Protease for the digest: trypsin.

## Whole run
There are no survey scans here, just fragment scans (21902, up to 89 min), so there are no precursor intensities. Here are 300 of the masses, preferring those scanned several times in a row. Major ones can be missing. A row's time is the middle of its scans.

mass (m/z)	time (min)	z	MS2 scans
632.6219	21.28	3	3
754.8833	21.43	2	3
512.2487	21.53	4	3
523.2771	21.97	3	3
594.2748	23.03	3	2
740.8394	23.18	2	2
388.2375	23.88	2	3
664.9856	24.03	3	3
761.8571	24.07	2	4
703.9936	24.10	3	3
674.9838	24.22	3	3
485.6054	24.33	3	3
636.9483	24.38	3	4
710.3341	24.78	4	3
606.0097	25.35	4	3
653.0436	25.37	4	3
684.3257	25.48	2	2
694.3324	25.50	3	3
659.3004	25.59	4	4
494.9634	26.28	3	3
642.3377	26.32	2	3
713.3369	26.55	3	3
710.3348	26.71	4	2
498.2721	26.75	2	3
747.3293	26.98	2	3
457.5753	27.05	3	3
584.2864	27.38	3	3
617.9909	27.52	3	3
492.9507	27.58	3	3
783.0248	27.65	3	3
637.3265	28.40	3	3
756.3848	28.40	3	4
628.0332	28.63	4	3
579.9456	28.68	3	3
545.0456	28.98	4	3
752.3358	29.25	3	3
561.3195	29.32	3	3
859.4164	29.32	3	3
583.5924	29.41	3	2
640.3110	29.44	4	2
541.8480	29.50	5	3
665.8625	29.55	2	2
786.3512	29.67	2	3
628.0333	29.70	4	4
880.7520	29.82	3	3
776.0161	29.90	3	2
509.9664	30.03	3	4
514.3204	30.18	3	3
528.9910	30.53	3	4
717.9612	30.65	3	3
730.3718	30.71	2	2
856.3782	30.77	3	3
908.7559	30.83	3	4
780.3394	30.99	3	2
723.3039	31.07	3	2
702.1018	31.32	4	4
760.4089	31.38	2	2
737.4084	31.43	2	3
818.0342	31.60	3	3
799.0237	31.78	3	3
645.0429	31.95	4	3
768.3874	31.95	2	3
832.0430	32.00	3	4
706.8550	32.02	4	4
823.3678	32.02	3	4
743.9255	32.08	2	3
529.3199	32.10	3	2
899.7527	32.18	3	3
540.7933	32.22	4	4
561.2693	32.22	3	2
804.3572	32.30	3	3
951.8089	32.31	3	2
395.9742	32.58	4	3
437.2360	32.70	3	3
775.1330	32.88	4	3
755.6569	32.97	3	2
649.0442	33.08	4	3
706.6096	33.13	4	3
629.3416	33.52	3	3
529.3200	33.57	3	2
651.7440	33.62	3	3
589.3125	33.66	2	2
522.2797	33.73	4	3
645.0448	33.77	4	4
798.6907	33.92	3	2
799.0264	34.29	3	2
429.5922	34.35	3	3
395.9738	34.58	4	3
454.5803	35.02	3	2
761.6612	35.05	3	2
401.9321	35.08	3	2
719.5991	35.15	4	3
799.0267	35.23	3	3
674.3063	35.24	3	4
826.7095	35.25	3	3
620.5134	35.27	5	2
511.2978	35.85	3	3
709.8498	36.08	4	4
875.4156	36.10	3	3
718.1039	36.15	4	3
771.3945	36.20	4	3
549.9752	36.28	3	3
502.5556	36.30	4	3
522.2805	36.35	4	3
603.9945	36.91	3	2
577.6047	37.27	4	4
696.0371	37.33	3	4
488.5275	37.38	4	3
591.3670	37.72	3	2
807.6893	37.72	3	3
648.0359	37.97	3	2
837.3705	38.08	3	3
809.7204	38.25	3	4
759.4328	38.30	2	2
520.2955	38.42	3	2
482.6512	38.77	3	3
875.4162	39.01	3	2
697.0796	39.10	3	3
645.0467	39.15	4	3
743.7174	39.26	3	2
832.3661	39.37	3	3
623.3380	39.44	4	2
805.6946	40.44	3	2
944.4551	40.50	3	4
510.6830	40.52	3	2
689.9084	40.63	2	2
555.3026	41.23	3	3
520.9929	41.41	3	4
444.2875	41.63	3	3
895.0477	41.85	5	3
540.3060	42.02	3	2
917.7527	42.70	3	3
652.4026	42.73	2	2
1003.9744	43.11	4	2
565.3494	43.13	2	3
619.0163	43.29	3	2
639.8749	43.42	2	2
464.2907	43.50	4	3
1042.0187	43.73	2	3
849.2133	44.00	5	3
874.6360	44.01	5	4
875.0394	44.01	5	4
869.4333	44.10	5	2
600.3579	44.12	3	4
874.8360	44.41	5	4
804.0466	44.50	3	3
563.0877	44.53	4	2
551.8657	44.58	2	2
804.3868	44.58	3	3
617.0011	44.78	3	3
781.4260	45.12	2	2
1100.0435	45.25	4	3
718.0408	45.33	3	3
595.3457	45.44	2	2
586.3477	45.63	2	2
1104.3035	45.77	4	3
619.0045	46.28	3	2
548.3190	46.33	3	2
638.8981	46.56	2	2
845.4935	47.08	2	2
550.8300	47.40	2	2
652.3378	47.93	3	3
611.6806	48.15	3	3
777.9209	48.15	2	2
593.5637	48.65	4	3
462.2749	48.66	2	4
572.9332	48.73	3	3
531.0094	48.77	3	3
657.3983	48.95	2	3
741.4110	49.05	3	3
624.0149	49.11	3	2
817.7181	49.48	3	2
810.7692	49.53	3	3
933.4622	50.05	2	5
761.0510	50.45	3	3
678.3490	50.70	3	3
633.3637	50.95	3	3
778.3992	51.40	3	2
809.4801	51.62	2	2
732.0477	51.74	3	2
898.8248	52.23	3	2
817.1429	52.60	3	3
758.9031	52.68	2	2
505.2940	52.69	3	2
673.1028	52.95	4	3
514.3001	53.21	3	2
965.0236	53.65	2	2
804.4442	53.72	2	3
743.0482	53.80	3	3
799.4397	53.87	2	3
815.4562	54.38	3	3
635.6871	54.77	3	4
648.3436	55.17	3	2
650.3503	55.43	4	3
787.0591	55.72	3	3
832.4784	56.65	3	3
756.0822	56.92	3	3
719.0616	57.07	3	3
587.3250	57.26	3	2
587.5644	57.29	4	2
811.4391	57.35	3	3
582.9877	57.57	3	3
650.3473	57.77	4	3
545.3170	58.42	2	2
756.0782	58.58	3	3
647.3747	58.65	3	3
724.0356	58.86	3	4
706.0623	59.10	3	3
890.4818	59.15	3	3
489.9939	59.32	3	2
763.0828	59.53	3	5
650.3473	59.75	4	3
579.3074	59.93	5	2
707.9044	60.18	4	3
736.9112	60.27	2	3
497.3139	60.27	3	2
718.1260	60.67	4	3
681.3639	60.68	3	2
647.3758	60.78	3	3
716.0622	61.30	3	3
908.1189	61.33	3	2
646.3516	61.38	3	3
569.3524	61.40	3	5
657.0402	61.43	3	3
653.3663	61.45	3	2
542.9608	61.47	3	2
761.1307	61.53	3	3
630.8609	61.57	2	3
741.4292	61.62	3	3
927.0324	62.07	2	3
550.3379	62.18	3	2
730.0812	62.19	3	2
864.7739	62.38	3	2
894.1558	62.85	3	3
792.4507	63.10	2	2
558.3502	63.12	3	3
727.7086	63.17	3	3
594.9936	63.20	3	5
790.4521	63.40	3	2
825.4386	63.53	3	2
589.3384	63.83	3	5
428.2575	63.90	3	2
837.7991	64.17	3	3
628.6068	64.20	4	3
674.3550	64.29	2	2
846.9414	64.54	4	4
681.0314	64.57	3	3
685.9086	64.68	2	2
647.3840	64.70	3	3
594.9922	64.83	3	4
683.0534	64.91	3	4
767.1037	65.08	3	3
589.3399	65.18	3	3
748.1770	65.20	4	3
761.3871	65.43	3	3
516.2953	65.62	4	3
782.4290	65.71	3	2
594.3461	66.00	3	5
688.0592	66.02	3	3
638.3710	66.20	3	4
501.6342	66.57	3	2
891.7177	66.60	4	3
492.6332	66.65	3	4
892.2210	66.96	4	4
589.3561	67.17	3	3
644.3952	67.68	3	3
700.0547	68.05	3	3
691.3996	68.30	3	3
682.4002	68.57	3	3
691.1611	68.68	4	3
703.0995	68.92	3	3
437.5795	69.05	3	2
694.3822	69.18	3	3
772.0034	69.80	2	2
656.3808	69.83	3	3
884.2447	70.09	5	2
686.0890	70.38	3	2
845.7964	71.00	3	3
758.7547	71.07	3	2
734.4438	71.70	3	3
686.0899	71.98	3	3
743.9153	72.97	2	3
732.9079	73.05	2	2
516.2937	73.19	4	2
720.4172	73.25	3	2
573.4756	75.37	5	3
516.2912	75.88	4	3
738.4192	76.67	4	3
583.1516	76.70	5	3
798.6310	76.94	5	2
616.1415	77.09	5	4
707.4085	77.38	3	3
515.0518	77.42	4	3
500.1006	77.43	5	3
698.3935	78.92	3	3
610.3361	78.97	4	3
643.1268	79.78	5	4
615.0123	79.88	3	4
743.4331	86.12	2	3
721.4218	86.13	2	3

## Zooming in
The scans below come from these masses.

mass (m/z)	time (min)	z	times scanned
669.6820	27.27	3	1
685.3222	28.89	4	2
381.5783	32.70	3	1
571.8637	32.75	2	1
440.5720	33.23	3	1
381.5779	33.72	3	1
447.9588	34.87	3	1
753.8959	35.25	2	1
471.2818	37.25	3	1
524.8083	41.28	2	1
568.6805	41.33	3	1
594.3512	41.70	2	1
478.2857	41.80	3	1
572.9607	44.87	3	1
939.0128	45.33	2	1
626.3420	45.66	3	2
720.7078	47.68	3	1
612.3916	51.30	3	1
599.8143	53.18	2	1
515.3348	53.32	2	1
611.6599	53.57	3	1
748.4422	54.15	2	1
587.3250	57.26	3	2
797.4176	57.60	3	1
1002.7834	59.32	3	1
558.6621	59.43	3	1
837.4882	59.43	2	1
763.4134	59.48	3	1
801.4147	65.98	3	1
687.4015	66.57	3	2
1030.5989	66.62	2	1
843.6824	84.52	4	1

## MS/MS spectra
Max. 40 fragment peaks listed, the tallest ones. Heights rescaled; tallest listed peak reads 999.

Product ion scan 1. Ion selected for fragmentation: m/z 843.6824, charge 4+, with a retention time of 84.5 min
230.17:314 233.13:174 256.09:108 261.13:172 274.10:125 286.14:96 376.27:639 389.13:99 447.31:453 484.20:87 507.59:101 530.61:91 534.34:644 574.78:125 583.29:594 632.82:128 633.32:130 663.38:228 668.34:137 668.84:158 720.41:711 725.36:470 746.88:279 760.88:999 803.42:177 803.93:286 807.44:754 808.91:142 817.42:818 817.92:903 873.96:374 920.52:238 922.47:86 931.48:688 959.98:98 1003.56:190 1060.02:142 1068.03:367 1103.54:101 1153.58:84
Proposed peptide: NPRPTRAEAGDVANAILDGTDAVM[Oxidation]LSGESAK[TMT6plex], 50% or NPRPTRAEAGDVANAIIDGTDAVM[Oxidation]LSGESAK[TMT6plex], 50%
Fragment annotation for the leading candidate:
  230.17 intact tag
  233.13 b4++
  256.09 DGT-H2O internal
  261.13 M[Oxidation]L internal
  274.10 DGT internal
  286.14 DVA internal
  376.27 y1
  389.13 DGTD internal
  447.31 y2
  507.59 b15+++
  534.34 y3
  574.78 b11-NH3++
  583.29 b11++
  632.82 b12++
  633.32 b12++ isotope
  663.38 y4
  668.34 b13++
  668.84 b13++ isotope
  720.41 y5
  725.36 b14++
  746.88 y13-H2O++
  760.88 b15++
  807.44 y6
  808.91 b16-NH3++
  817.42 b16++
  817.92 b16++ isotope
  873.96 b17++
  920.52 y7
  931.48 b18++
  959.98 b19++
  1003.56 y8-CH4SO
  1068.03 b21++
  1103.54 b22++

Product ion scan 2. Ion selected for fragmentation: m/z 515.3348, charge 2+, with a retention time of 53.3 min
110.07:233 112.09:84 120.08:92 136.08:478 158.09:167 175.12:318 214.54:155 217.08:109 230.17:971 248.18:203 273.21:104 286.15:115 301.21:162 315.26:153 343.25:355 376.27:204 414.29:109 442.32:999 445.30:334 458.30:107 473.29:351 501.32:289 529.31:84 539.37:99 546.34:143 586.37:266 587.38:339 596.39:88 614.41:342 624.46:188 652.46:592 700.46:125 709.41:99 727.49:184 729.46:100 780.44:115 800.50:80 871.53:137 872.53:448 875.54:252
Proposed peptide: [TMT6plex]-ALSLLAGR, 85%
Fragment annotation:
  112.09 immonium R-NH3
  158.09 y1-NH3
  175.12 y1
  230.17 intact tag
  273.21 a1
  286.15 y3-NH3
  301.21 b1
  414.29 b2
  501.32 b3
  596.39 b4-H2O
  614.41 b4
  727.49 b5
  729.46 y7

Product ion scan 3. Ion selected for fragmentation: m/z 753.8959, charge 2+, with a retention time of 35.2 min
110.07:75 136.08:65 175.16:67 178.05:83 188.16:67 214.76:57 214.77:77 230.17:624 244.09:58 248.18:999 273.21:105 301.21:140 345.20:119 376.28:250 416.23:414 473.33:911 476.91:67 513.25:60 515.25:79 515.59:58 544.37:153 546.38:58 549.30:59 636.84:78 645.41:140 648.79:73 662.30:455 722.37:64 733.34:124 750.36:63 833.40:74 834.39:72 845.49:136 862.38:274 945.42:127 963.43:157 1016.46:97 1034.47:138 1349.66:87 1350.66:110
Proposed peptide: [TMT6plex]-ADMDAETAPK[TMT6plex], 99%
Fragment annotation:
  230.17 intact tag
  273.21 a1
  301.21 b1
  376.28 y1
  416.23 b2
  473.33 y2
  544.37 y3
  645.41 y4
  662.30 b4
  733.34 b5
  834.39 a6
  845.49 y6
  862.38 b6
  945.42 b7-H2O
  963.43 b7
  1016.46 b8-H2O
  1034.47 b8

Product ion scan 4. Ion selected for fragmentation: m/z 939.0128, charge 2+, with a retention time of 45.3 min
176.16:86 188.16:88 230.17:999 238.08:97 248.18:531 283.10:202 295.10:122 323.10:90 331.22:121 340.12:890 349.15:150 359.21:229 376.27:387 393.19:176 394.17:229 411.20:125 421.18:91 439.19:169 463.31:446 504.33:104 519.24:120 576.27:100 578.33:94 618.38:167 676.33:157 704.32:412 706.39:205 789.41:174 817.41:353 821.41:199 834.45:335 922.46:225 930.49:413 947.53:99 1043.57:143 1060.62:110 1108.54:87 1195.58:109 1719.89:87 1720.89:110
Proposed peptide: [TMT6plex]-EC[Carbamidomethyl]GQLLISENQK[TMT6plex], 99%
Fragment annotation:
  230.17 intact tag
  331.22 a1
  359.21 b1
  376.27 y1
  504.33 y2
  519.24 b2
  576.27 b3
  618.38 y3
  676.33 a4
  704.32 b4
  789.41 a5
  817.41 b5
  834.45 y5
  930.49 b6
  947.53 y6
  1043.57 b7
  1060.62 y7

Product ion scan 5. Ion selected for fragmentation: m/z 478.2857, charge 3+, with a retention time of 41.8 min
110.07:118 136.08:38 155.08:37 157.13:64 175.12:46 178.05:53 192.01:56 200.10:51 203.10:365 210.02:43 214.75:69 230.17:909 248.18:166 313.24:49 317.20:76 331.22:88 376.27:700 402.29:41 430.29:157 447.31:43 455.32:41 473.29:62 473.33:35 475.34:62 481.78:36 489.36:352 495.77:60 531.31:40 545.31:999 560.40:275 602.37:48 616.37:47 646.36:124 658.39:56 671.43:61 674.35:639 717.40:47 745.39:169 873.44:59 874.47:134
Proposed peptide: [TMT6plex]-SLDEAQAIK[TMT6plex], 99%
Fragment annotation:
  200.10 AQ internal
  230.17 intact tag
  317.20 b1
  376.27 y1
  402.29 a2
  430.29 b2
  489.36 y2
  545.31 b3
  560.40 y3
  646.36 a4
  671.43 y4-NH3
  674.35 b4
  717.40 a5
  745.39 b5
  873.44 b6

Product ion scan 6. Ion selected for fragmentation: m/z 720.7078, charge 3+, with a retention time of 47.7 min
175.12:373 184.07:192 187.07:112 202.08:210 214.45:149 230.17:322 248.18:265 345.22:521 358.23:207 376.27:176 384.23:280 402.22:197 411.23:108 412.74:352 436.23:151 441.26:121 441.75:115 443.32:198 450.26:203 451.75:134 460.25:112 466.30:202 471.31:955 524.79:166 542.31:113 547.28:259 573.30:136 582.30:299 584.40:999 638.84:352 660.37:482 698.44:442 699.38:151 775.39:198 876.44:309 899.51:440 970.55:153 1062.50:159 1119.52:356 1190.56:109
Proposed peptide: [TMT6plex]-AGLINSGGAAGGETDLSDAVR, 99%
Fragment annotation:
  175.12 y1
  184.07 NS-H2O internal
  187.07 GE internal
  202.08 NS internal
  230.17 intact tag
  345.22 y3
  358.23 b2
  443.32 a3
  460.25 y4
  471.31 b3
  547.28 y5
  584.40 b4
  660.37 y6
  698.44 b5
  775.39 y7
  876.44 y8
  899.51 b8
  970.55 b9
  1062.50 y10
  1119.52 y11
  1190.56 y12

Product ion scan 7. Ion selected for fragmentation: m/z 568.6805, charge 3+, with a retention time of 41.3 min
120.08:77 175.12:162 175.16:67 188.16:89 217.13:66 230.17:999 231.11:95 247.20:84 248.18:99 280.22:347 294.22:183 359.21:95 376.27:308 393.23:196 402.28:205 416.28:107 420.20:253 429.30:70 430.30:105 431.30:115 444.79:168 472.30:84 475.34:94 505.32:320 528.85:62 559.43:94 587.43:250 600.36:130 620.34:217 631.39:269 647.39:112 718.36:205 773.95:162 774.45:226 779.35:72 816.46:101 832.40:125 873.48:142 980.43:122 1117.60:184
Proposed peptide: [TMT6plex]-K[TMT6plex]PFGPVDEK[TMT6plex], 99%
Fragment annotation:
  120.08 immonium F
  230.17 intact tag
  294.22 b1++
  376.27 y1
  416.28 b3++
  444.79 b4++
  505.32 y2
  559.43 a1
  587.43 b1
  600.36 b7++
  620.34 y3
  816.46 y5
  873.48 y6
  1117.60 y8

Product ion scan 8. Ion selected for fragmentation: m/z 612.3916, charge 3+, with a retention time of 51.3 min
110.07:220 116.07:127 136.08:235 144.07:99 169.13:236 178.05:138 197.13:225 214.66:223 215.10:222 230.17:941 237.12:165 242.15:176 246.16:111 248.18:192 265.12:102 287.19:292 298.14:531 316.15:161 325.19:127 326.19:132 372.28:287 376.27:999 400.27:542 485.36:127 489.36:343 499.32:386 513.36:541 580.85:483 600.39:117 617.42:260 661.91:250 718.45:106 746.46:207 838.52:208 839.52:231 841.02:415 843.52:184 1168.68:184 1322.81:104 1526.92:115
Proposed peptide: [TMT6plex]-GILPIDTYK[TMT6plex]K[TMT6plex], 99%
Fragment annotation:
  136.08 immonium Y
  230.17 intact tag
  287.19 b1
  372.28 a2
  376.27 y1
  400.27 b2
  485.36 a3
  499.32 y4++
  513.36 b3
  661.91 y7++
  718.45 y8++
  838.52 b6
  1322.81 y7

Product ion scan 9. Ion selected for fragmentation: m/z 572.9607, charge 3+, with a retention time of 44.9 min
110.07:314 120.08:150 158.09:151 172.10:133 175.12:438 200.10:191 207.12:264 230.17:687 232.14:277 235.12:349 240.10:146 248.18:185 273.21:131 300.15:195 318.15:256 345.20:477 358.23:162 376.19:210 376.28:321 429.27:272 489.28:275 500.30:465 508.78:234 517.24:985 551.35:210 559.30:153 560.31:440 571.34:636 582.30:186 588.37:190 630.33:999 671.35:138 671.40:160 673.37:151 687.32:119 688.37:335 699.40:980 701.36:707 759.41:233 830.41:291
Proposed peptide: [TMT6plex]-GDDLAEQAQALSNR, 98%
Fragment annotation:
  158.09 y1-NH3
  175.12 y1
  230.17 intact tag
  376.19 y3
  489.28 y4
  517.24 b3
  560.31 y5
  630.33 b4
  671.35 y6-NH3
  673.37 a5
  688.37 y6
  701.36 b5
  759.41 y7
  830.41 b6

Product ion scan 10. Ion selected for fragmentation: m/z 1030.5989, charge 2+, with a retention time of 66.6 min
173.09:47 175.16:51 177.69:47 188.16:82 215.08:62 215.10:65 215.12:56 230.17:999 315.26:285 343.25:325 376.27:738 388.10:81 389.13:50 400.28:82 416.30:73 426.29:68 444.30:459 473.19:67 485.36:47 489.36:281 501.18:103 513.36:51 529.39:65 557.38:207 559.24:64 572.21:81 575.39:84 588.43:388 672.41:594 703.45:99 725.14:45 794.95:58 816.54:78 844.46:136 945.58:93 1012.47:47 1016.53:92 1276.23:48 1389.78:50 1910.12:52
Proposed peptide: [TMT6plex]-LTLN[Deamidated]GDTAVELDVLK[TMT6plex], 99%
Fragment annotation:
  173.09 TA internal
  215.10 DV internal
  230.17 intact tag
  315.26 a1
  343.25 b1
  376.27 y1
  389.13 N[Deamidated]GDT internal
  416.30 a2
  426.29 b2-H2O
  444.30 b2
  489.36 y2
  529.39 a3
  557.38 b3
  588.43 y3
  672.41 b4
  703.45 y4
  816.54 y5
  844.46 b6
  945.58 y6
  1016.53 b8

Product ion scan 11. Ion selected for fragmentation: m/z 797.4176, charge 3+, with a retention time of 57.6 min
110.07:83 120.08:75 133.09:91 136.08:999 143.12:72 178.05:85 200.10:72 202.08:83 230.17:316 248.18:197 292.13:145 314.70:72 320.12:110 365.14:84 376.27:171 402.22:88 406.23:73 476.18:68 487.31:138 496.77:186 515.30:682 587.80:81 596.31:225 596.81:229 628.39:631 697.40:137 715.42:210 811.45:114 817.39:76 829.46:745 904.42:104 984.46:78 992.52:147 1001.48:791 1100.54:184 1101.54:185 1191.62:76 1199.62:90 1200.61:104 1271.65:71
Proposed peptide: [TMT6plex]-DGIISNYQAVVPSTWNSGPR, 99%
Fragment annotation:
  136.08 immonium Y
  200.10 y4-NH3++
  202.08 SN internal
  230.17 intact tag
  292.13 YQ internal
  365.14 SNY internal
  402.22 b2
  487.31 a3
  515.30 b3
  628.39 b4
  697.40 b5-H2O
  715.42 b5
  811.45 b6-H2O
  817.39 y7
  829.46 b6
  904.42 y8
  984.46 y9-NH3
  992.52 b7
  1001.48 y9
  1100.54 y10
  1101.54 y10 isotope
  1191.62 b9
  1199.62 y11

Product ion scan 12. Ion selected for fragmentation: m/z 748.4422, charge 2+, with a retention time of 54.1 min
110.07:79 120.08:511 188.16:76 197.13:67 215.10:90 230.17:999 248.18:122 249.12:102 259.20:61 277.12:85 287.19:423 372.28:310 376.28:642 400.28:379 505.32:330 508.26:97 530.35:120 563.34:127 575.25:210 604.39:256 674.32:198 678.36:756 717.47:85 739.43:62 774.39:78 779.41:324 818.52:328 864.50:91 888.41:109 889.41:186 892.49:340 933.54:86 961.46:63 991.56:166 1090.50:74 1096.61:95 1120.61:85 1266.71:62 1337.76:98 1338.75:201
Proposed peptide: [TMT6plex]-GIYDTLVEK[TMT6plex], 99%
Fragment annotation:
  230.17 intact tag
  259.20 a1
  287.19 b1
  372.28 a2
  376.28 y1
  400.28 b2
  505.32 y2
  563.34 b3
  604.39 y3
  678.36 b4
  717.47 y4
  739.43 p-H2O++
  779.41 b5
  818.52 y5
  864.50 a6
  892.49 b6
  933.54 y6
  991.56 b7
  1096.61 y7
  1120.61 b8

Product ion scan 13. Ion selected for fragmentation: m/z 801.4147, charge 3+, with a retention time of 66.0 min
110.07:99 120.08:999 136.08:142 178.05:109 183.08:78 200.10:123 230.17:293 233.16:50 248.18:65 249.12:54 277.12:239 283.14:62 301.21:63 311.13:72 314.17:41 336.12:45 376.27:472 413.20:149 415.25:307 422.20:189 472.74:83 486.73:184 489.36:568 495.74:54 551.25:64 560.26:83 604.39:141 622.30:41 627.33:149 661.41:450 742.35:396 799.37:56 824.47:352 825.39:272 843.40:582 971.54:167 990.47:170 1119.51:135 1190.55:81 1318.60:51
Proposed peptide: [TMT6plex]-ANPDDTFEAQLFYGDLK[TMT6plex], 99%
Fragment annotation:
  120.08 immonium F
  136.08 immonium Y
  200.10 AQ internal
  230.17 intact tag
  249.12 TF internal
  277.12 FE internal
  301.21 b1
  336.12 YGD internal
  376.27 y1
  415.25 b2
  489.36 y2
  604.39 y3
  627.33 b4
  661.41 y4
  742.35 b5
  824.47 y5
  825.39 b6-H2O
  843.40 b6
  971.54 y6
  990.47 b7
  1119.51 b8
  1190.55 b9
  1318.60 b10

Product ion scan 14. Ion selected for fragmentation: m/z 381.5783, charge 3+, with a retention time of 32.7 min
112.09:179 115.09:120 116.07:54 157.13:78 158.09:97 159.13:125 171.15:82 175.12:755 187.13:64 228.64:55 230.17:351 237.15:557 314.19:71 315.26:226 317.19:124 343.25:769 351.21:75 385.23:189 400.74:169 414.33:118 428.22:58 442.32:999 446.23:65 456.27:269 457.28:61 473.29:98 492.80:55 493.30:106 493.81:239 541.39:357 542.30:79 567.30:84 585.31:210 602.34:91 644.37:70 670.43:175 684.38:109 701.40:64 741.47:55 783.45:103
Proposed peptide: [TMT6plex]-IVVEAARR, 99%
Fragment annotation:
  112.09 immonium R-NH3
  158.09 y1-NH3
  175.12 y1
  228.64 y4-NH3++
  230.17 intact tag
  237.15 y4++
  314.19 y2-NH3
  315.26 a1
  343.25 b1
  351.21 y6++
  385.23 y3-NH3
  400.74 y7++
  414.33 a2
  428.22 EAAR internal
  442.32 b2
  456.27 y4-NH3
  473.29 y4
  541.39 b3
  585.31 y5-NH3
  602.34 y5
  670.43 b4
  684.38 y6-NH3
  701.40 y6
  741.47 b5
  783.45 y7-NH3

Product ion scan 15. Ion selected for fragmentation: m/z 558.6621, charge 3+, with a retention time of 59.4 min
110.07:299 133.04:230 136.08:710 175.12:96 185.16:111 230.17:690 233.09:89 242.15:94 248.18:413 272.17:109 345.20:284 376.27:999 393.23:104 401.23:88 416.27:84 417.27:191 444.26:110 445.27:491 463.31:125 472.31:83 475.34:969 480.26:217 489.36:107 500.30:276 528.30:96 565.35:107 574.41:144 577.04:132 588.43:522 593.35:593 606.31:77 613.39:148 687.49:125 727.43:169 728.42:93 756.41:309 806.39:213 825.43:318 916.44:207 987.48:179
Proposed peptide: [TMT6plex]-YSLYC[Carbamidomethyl]AVIVK[TMT6plex], 99%
Fragment annotation:
  133.04 immonium C(cam)
  136.08 immonium Y
  230.17 intact tag
  376.27 y1
  393.23 b1
  475.34 y2
  480.26 b2
  565.35 a3
  588.43 y3
  593.35 b3
  687.49 y4
  756.41 b4
  916.44 b5
  987.48 b6

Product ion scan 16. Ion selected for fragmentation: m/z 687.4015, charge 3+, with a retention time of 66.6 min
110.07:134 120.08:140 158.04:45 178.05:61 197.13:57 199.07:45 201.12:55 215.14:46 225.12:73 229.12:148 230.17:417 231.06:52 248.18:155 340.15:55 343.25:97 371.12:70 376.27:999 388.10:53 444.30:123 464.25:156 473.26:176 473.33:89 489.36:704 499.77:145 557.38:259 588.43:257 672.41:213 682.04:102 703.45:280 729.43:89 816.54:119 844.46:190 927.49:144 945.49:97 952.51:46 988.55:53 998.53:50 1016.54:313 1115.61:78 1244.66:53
Same neutral mass as scan 10, in a different charge state and at about the same time. The peaks in common include that scan's b4, b6, b8, y1, y2, y3, y4 and y5.
Proposed peptide: [TMT6plex]-LTLN[Deamidated]GDTAVELDVLK[TMT6plex], 99%
Fragment annotation:
  197.13 TL-H2O internal
  201.12 LN[Deamidated]-CO internal
  215.14 TL internal
  229.12 LN[Deamidated] internal
  230.17 intact tag
  343.25 b1
  376.27 y1
  444.30 b2
  489.36 y2
  557.38 b3
  588.43 y3
  672.41 b4
  703.45 y4
  729.43 b5
  816.54 y5
  844.46 b6
  927.49 b7-H2O
  988.55 a8
  998.53 b8-H2O
  1016.54 b8
  1115.61 b9
  1244.66 b10

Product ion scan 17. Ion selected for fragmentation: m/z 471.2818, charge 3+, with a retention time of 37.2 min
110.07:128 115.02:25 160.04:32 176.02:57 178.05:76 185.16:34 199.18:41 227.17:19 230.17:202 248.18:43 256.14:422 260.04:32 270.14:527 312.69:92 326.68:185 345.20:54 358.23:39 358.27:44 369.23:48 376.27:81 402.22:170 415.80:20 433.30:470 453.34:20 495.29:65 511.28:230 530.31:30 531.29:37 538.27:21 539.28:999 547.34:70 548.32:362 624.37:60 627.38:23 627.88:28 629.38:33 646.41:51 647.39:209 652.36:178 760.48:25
Proposed peptide: [TMT6plex]-SFSTIRDK[TMT6plex], 35%
Fragment annotation:
  230.17 intact tag
  376.27 y1
  548.32 y7++
  629.38 y3-H2O
  647.39 y3
  652.36 b4
  760.48 y4

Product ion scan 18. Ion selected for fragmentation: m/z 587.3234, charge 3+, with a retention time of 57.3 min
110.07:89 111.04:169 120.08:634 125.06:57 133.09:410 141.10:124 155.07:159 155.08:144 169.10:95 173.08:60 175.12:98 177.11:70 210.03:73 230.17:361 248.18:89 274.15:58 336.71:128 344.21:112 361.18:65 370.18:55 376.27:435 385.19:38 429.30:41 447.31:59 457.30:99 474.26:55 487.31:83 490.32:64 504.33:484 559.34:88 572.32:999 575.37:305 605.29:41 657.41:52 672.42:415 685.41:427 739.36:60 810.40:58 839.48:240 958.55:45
Proposed peptide: [TMT6plex]-M[Oxidation]FNTAFDALGAK[TMT6plex], 90%
Fragment annotation:
  120.08 immonium F
  230.17 intact tag
  376.27 y1
  429.30 y2-H2O
  447.31 y2
  487.31 y3-NH3
  504.33 y3
  739.36 b4
  810.40 b5
Likely co-fragmented peptide: [TMT6plex]-NLDLPGFTPAQK[TMT6plex] [z=3] - b2 457.30, b3 572.32, y3 575.37, y4 672.42, b4 685.41, b6 839.48

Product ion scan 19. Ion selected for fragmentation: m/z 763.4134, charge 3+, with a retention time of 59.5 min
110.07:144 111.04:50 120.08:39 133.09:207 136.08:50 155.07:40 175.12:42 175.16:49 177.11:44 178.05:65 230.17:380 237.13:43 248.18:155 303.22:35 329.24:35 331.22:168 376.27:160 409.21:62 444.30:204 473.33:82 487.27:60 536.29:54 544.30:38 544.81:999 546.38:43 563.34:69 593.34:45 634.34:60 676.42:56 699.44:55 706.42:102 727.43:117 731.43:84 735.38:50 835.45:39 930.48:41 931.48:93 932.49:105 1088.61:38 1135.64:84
Proposed peptide: no reliable match

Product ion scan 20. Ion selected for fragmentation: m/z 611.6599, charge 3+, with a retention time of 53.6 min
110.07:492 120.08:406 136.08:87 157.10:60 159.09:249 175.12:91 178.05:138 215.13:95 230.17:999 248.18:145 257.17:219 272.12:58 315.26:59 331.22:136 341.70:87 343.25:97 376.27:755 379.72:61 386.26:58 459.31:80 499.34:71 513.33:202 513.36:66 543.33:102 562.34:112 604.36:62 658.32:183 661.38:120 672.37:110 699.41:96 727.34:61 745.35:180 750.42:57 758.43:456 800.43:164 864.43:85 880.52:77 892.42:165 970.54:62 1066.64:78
Proposed peptide: [TMT6plex]-TPDDSFLEWHK[TMT6plex], 99%
Fragment annotation:
  110.07 immonium H
  120.08 immonium F
  159.09 immonium W
  230.17 intact tag
  257.17 y2++
  331.22 b1
  341.70 y3-NH3++
  376.27 y1
  513.33 y2
  658.32 b4
  699.41 y3
  727.34 b5-H2O
  745.35 b5
  864.43 a6
  892.42 b6

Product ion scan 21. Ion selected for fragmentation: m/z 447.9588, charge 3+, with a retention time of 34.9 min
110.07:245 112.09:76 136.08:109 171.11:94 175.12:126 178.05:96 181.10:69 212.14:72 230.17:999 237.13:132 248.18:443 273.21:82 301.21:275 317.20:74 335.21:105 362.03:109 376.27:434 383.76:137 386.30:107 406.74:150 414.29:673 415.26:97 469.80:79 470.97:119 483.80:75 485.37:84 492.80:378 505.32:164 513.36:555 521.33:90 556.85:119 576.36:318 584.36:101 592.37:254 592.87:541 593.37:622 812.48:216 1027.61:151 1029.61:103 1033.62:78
Proposed peptide: [TMT6plex]-ALVPRAEK[TMT6plex], 99%
Fragment annotation:
  112.09 immonium R-NH3
  230.17 intact tag
  273.21 a1
  301.21 b1
  376.27 y1
  383.76 b5++
  386.30 a2
  406.74 y5-NH3++
  414.29 b2
  415.26 y5++
  483.80 b7++
  485.37 a3
  505.32 y2
  513.36 b3
  521.33 y7++
  576.36 y3
  812.48 y5-NH3

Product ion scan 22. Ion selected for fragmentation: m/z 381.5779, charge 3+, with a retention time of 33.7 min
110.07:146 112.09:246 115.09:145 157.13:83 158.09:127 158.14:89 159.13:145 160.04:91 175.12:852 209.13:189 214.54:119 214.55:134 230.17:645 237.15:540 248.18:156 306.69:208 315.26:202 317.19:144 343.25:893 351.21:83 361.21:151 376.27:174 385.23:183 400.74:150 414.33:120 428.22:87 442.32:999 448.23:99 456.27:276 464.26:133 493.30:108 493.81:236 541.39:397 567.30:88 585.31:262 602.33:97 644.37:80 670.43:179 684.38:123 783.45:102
The same precursor as scan 14. Shared peaks include that scan's b2, b3, b4, y1, y4++, y5, y6++ and y7++.
Proposed peptide: [TMT6plex]-IVVEAARR, 99%
Fragment annotation:
  112.09 immonium R-NH3
  158.09 y1-NH3
  175.12 y1
  230.17 intact tag
  237.15 y4++
  315.26 a1
  343.25 b1
  351.21 y6++
  385.23 y3-NH3
  400.74 y7++
  414.33 a2
  428.22 EAAR internal
  442.32 b2
  456.27 y4-NH3
  541.39 b3
  585.31 y5-NH3
  602.33 y5
  670.43 b4
  684.38 y6-NH3
  783.45 y7-NH3

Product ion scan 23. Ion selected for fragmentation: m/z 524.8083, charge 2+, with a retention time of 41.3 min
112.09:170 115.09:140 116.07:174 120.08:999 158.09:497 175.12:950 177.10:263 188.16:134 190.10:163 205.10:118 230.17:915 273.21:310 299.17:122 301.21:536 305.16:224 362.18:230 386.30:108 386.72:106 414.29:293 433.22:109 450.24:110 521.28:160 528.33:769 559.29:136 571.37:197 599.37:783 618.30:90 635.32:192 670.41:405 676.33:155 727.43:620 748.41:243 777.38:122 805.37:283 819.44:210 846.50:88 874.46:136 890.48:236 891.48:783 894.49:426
Proposed peptide: [TMT6plex]-ALNAAGFR, 99%
Fragment annotation:
  112.09 immonium R-NH3
  120.08 immonium F
  158.09 y1-NH3
  175.12 y1
  177.10 GF-CO internal
  205.10 GF internal
  230.17 intact tag
  273.21 a1
  299.17 LNA internal
  301.21 b1
  305.16 y2-NH3
  362.18 y3-NH3
  386.30 a2
  414.29 b2
  433.22 y4-NH3
  450.24 y4
  521.28 y5
  528.33 b3
  571.37 a4
  599.37 b4
  618.30 y6-NH3
  635.32 y6
  670.41 b5
  727.43 b6
  748.41 y7

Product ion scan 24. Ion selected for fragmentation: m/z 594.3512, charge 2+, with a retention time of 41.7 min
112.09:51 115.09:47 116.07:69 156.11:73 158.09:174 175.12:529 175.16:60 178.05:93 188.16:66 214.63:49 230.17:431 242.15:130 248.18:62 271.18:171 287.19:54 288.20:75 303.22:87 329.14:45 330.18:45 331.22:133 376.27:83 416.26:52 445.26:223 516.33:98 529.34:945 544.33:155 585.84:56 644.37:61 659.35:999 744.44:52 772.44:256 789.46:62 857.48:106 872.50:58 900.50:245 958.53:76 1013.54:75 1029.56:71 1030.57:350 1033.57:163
Proposed peptide: [TMT6plex]-TNVDLQIR, 99%
Fragment annotation:
  112.09 immonium R-NH3
  158.09 y1-NH3
  175.12 y1
  230.17 intact tag
  242.15 LQ internal
  271.18 y2-NH3
  288.20 y2
  303.22 a1
  329.14 NVD internal
  331.22 b1
  416.26 y3
  445.26 b2
  516.33 a3
  529.34 y4
  544.33 b3
  585.84 p-NH3++
  644.37 y5
  659.35 b4
  744.44 a5
  772.44 b5
  857.48 y7
  872.50 a6
  900.50 b6

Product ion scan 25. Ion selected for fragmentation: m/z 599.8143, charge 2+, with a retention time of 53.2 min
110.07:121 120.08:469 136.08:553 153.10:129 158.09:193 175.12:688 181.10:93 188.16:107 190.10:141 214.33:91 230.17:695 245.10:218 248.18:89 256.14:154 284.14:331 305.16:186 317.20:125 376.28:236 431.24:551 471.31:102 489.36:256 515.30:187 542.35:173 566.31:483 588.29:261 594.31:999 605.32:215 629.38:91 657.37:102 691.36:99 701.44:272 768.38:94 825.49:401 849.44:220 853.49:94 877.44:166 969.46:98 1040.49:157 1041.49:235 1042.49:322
Proposed peptide: [TMT6plex]-SNYPWFR, 99%
Fragment annotation:
  120.08 immonium F
  136.08 immonium Y
  158.09 y1-NH3
  175.12 y1
  230.17 intact tag
  256.14 PW-CO internal
  284.14 PW internal
  305.16 y2-NH3
  317.20 b1
  431.24 b2
  566.31 a3
  588.29 y4-NH3
  594.31 b3
  605.32 y4
  691.36 b4
  768.38 y5
  849.44 a5
  877.44 b5

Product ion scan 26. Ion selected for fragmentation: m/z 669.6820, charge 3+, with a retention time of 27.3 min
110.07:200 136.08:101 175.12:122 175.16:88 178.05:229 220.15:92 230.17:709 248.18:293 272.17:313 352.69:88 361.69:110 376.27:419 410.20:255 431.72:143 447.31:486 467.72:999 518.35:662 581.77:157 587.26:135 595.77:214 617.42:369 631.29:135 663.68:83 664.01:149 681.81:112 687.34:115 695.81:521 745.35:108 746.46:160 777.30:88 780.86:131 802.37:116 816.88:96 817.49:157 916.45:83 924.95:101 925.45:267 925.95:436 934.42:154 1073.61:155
Proposed peptide: not identified

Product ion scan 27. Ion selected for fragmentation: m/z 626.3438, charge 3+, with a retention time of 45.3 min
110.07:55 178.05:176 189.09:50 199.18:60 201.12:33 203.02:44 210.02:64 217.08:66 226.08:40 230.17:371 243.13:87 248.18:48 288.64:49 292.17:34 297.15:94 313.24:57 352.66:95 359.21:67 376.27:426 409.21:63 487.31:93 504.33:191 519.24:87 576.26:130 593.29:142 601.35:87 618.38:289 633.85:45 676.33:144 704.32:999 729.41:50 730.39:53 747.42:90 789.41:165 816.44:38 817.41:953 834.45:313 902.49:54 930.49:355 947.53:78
The same neutral mass as scan 4, in a different charge state and at about the same time. Recurring here: scan 4's b4, b5, b6, y1, y2, y3, y5 and y6.
Proposed peptide: [TMT6plex]-EC[Carbamidomethyl]GQLLISENQK[TMT6plex], 99%
Fragment annotation:
  189.09 SE-CO internal
  201.12 IS internal
  217.08 SE internal
  230.17 intact tag
  359.21 b1
  376.27 y1
  487.31 y2-NH3
  504.33 y2
  519.24 b2
  576.26 b3
  601.35 y3-NH3
  618.38 y3
  676.33 a4
  704.32 b4
  729.41 y4-H2O
  730.39 y4-NH3
  747.42 y4
  789.41 a5
  816.44 y5-H2O
  817.41 b5
  834.45 y5
  902.49 a6
  930.49 b6
  947.53 y6

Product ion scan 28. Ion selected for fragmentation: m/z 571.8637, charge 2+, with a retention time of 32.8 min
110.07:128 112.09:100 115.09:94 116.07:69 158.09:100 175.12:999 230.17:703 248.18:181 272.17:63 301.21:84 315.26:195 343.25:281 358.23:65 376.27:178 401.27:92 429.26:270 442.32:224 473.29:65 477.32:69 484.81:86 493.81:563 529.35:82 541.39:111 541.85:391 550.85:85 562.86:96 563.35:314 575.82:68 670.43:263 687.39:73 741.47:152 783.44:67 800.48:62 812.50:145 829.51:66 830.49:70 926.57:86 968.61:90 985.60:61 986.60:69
The same neutral mass as scan 14, in a different charge state and at about the same time. The peaks in common include that scan's b1, b2, b3, b4, b5, y1 and y4.
Proposed peptide: [TMT6plex]-IVVEAARR, 99%
Fragment annotation:
  112.09 immonium R-NH3
  158.09 y1-NH3
  175.12 y1
  230.17 intact tag
  315.26 a1
  343.25 b1
  442.32 b2
  473.29 y4
  484.81 b7++
  541.39 b3
  562.86 p-H2O++
  563.35 p-NH3++
  670.43 b4
  741.47 b5
  783.44 y7-NH3
  800.48 y7
  812.50 b6
  968.61 b7

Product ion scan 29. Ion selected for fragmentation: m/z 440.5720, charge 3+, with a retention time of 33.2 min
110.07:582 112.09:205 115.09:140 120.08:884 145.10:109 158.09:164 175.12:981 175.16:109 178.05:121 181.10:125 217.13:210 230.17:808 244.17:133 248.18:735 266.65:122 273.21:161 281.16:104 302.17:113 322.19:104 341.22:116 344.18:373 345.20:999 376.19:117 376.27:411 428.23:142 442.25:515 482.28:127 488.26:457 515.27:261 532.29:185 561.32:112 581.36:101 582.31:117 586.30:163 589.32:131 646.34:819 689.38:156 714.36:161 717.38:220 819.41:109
Proposed peptide: [TMT6plex]-DPFGAASGGRR, 99%
Fragment annotation:
  112.09 immonium R-NH3
  120.08 immonium F
  158.09 y1-NH3
  175.12 y1
  230.17 intact tag
  266.65 y5++
  302.17 y6++
  345.20 b1
  428.23 y4-NH3
  442.25 b2
  488.26 y10++
  515.27 y5-NH3
  532.29 y5
  561.32 a3
  586.30 y6-NH3
  589.32 b3
  646.34 b4
  689.38 a5
  714.36 y8-NH3
  717.38 b5

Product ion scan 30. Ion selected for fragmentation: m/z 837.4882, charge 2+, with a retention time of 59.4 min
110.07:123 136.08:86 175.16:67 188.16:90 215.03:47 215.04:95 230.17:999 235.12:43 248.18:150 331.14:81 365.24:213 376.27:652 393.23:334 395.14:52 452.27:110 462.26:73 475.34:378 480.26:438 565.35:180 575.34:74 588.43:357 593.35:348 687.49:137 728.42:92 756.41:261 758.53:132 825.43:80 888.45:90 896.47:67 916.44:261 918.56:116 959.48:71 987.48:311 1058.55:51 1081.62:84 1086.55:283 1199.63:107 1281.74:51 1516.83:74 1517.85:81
The same neutral mass as scan 15, at another charge and at about the same time. Recurring here: that scan's b3, b4, b5, b6, y1, y2, y3 and y4.
Proposed peptide: [TMT6plex]-YSLYC[Carbamidomethyl]AVIVK[TMT6plex], 99%
Fragment annotation:
  136.08 immonium Y
  230.17 intact tag
  331.14 C[Carbamidomethyl]AV internal
  365.24 a1
  376.27 y1
  393.23 b1
  395.14 YC[Carbamidomethyl]A internal
  452.27 a2
  462.26 b2-H2O
  475.34 y2
  480.26 b2
  565.35 a3
  575.34 b3-H2O
  588.43 y3
  593.35 b3
  687.49 y4
  728.42 a4
  756.41 b4
  758.53 y5
  888.45 a5
  916.44 b5
  918.56 y6
  959.48 a6
  987.48 b6
  1058.55 a7
  1081.62 y7
  1086.55 b7
  1199.63 b8
  1281.74 y9

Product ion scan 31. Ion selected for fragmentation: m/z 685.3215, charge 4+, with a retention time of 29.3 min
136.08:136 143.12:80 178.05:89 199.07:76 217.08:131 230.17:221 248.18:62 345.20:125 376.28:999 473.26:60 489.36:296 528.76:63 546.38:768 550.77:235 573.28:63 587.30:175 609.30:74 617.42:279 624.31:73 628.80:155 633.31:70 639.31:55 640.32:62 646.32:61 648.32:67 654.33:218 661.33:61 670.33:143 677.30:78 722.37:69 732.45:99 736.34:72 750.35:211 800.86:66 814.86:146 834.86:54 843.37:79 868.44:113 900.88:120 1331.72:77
Proposed peptide: no peptide assigned

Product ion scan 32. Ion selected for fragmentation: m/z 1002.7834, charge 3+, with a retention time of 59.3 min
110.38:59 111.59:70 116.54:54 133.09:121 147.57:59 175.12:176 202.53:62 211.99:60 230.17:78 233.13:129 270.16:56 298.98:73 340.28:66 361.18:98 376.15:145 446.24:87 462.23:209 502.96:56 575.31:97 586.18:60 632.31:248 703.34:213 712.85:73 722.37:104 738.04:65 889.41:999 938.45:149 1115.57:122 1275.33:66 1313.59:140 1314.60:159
Proposed peptide: [TMT6plex]-TDADAADLITSDC[Carbamidomethyl]DPYDSEFITGER, 99%
Fragment annotation:
  175.12 y1
  230.17 intact tag
  361.18 y3
  376.15 DPY internal
  446.24 b2
  462.23 y4
  575.31 y5
  632.31 b4
  703.34 b5
  722.37 y6
  889.41 b7
  938.45 y8
  1115.57 b9
  1313.59 y11
  1314.60 y11 isotope

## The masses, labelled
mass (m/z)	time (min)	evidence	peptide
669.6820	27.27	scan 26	unlabelled
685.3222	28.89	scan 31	unlabelled
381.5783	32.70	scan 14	[TMT6plex]-IVVEAARR
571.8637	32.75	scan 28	[TMT6plex]-IVVEAARR
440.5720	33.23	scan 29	[TMT6plex]-DPFGAASGGRR
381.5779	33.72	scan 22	[TMT6plex]-IVVEAARR
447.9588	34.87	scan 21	[TMT6plex]-ALVPRAEK[TMT6plex]
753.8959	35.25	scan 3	[TMT6plex]-ADMDAETAPK[TMT6plex]
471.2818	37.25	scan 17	[TMT6plex]-SFSTIRDK[TMT6plex] (only a guess)
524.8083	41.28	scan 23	[TMT6plex]-ALNAAGFR
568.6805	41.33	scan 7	[TMT6plex]-K[TMT6plex]PFGPVDEK[TMT6plex]
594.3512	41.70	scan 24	[TMT6plex]-TNVDLQIR
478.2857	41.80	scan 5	[TMT6plex]-SLDEAQAIK[TMT6plex]
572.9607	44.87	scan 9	[TMT6plex]-GDDLAEQAQALSNR
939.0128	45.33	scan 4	[TMT6plex]-EC[Carbamidomethyl]GQLLISENQK[TMT6plex]
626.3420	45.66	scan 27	[TMT6plex]-EC[Carbamidomethyl]GQLLISENQK[TMT6plex]
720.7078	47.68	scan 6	[TMT6plex]-AGLINSGGAAGGETDLSDAVR
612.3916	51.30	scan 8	[TMT6plex]-GILPIDTYK[TMT6plex]K[TMT6plex]
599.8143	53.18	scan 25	[TMT6plex]-SNYPWFR
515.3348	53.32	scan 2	[TMT6plex]-ALSLLAGR
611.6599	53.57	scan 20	[TMT6plex]-TPDDSFLEWHK[TMT6plex]
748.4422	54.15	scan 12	[TMT6plex]-GIYDTLVEK[TMT6plex]
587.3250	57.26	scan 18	[TMT6plex]-M[Oxidation]FNTAFDALGAK[TMT6plex]
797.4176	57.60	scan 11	[TMT6plex]-DGIISNYQAVVPSTWNSGPR
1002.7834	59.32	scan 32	[TMT6plex]-TDADAADLITSDC[Carbamidomethyl]DPYDSEFITGER
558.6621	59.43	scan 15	[TMT6plex]-YSLYC[Carbamidomethyl]AVIVK[TMT6plex]
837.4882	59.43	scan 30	[TMT6plex]-YSLYC[Carbamidomethyl]AVIVK[TMT6plex]
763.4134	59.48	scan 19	unlabelled
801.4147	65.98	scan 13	[TMT6plex]-ANPDDTFEAQLFYGDLK[TMT6plex]
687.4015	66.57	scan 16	[TMT6plex]-LTLN[Deamidated]GDTAVELDVLK[TMT6plex]
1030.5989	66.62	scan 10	[TMT6plex]-LTLN[Deamidated]GDTAVELDVLK[TMT6plex]
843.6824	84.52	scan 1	NPRPTRAEAGDVANAILDGTDAVM[Oxidation]LSGESAK[TMT6plex] (I or L uncertain)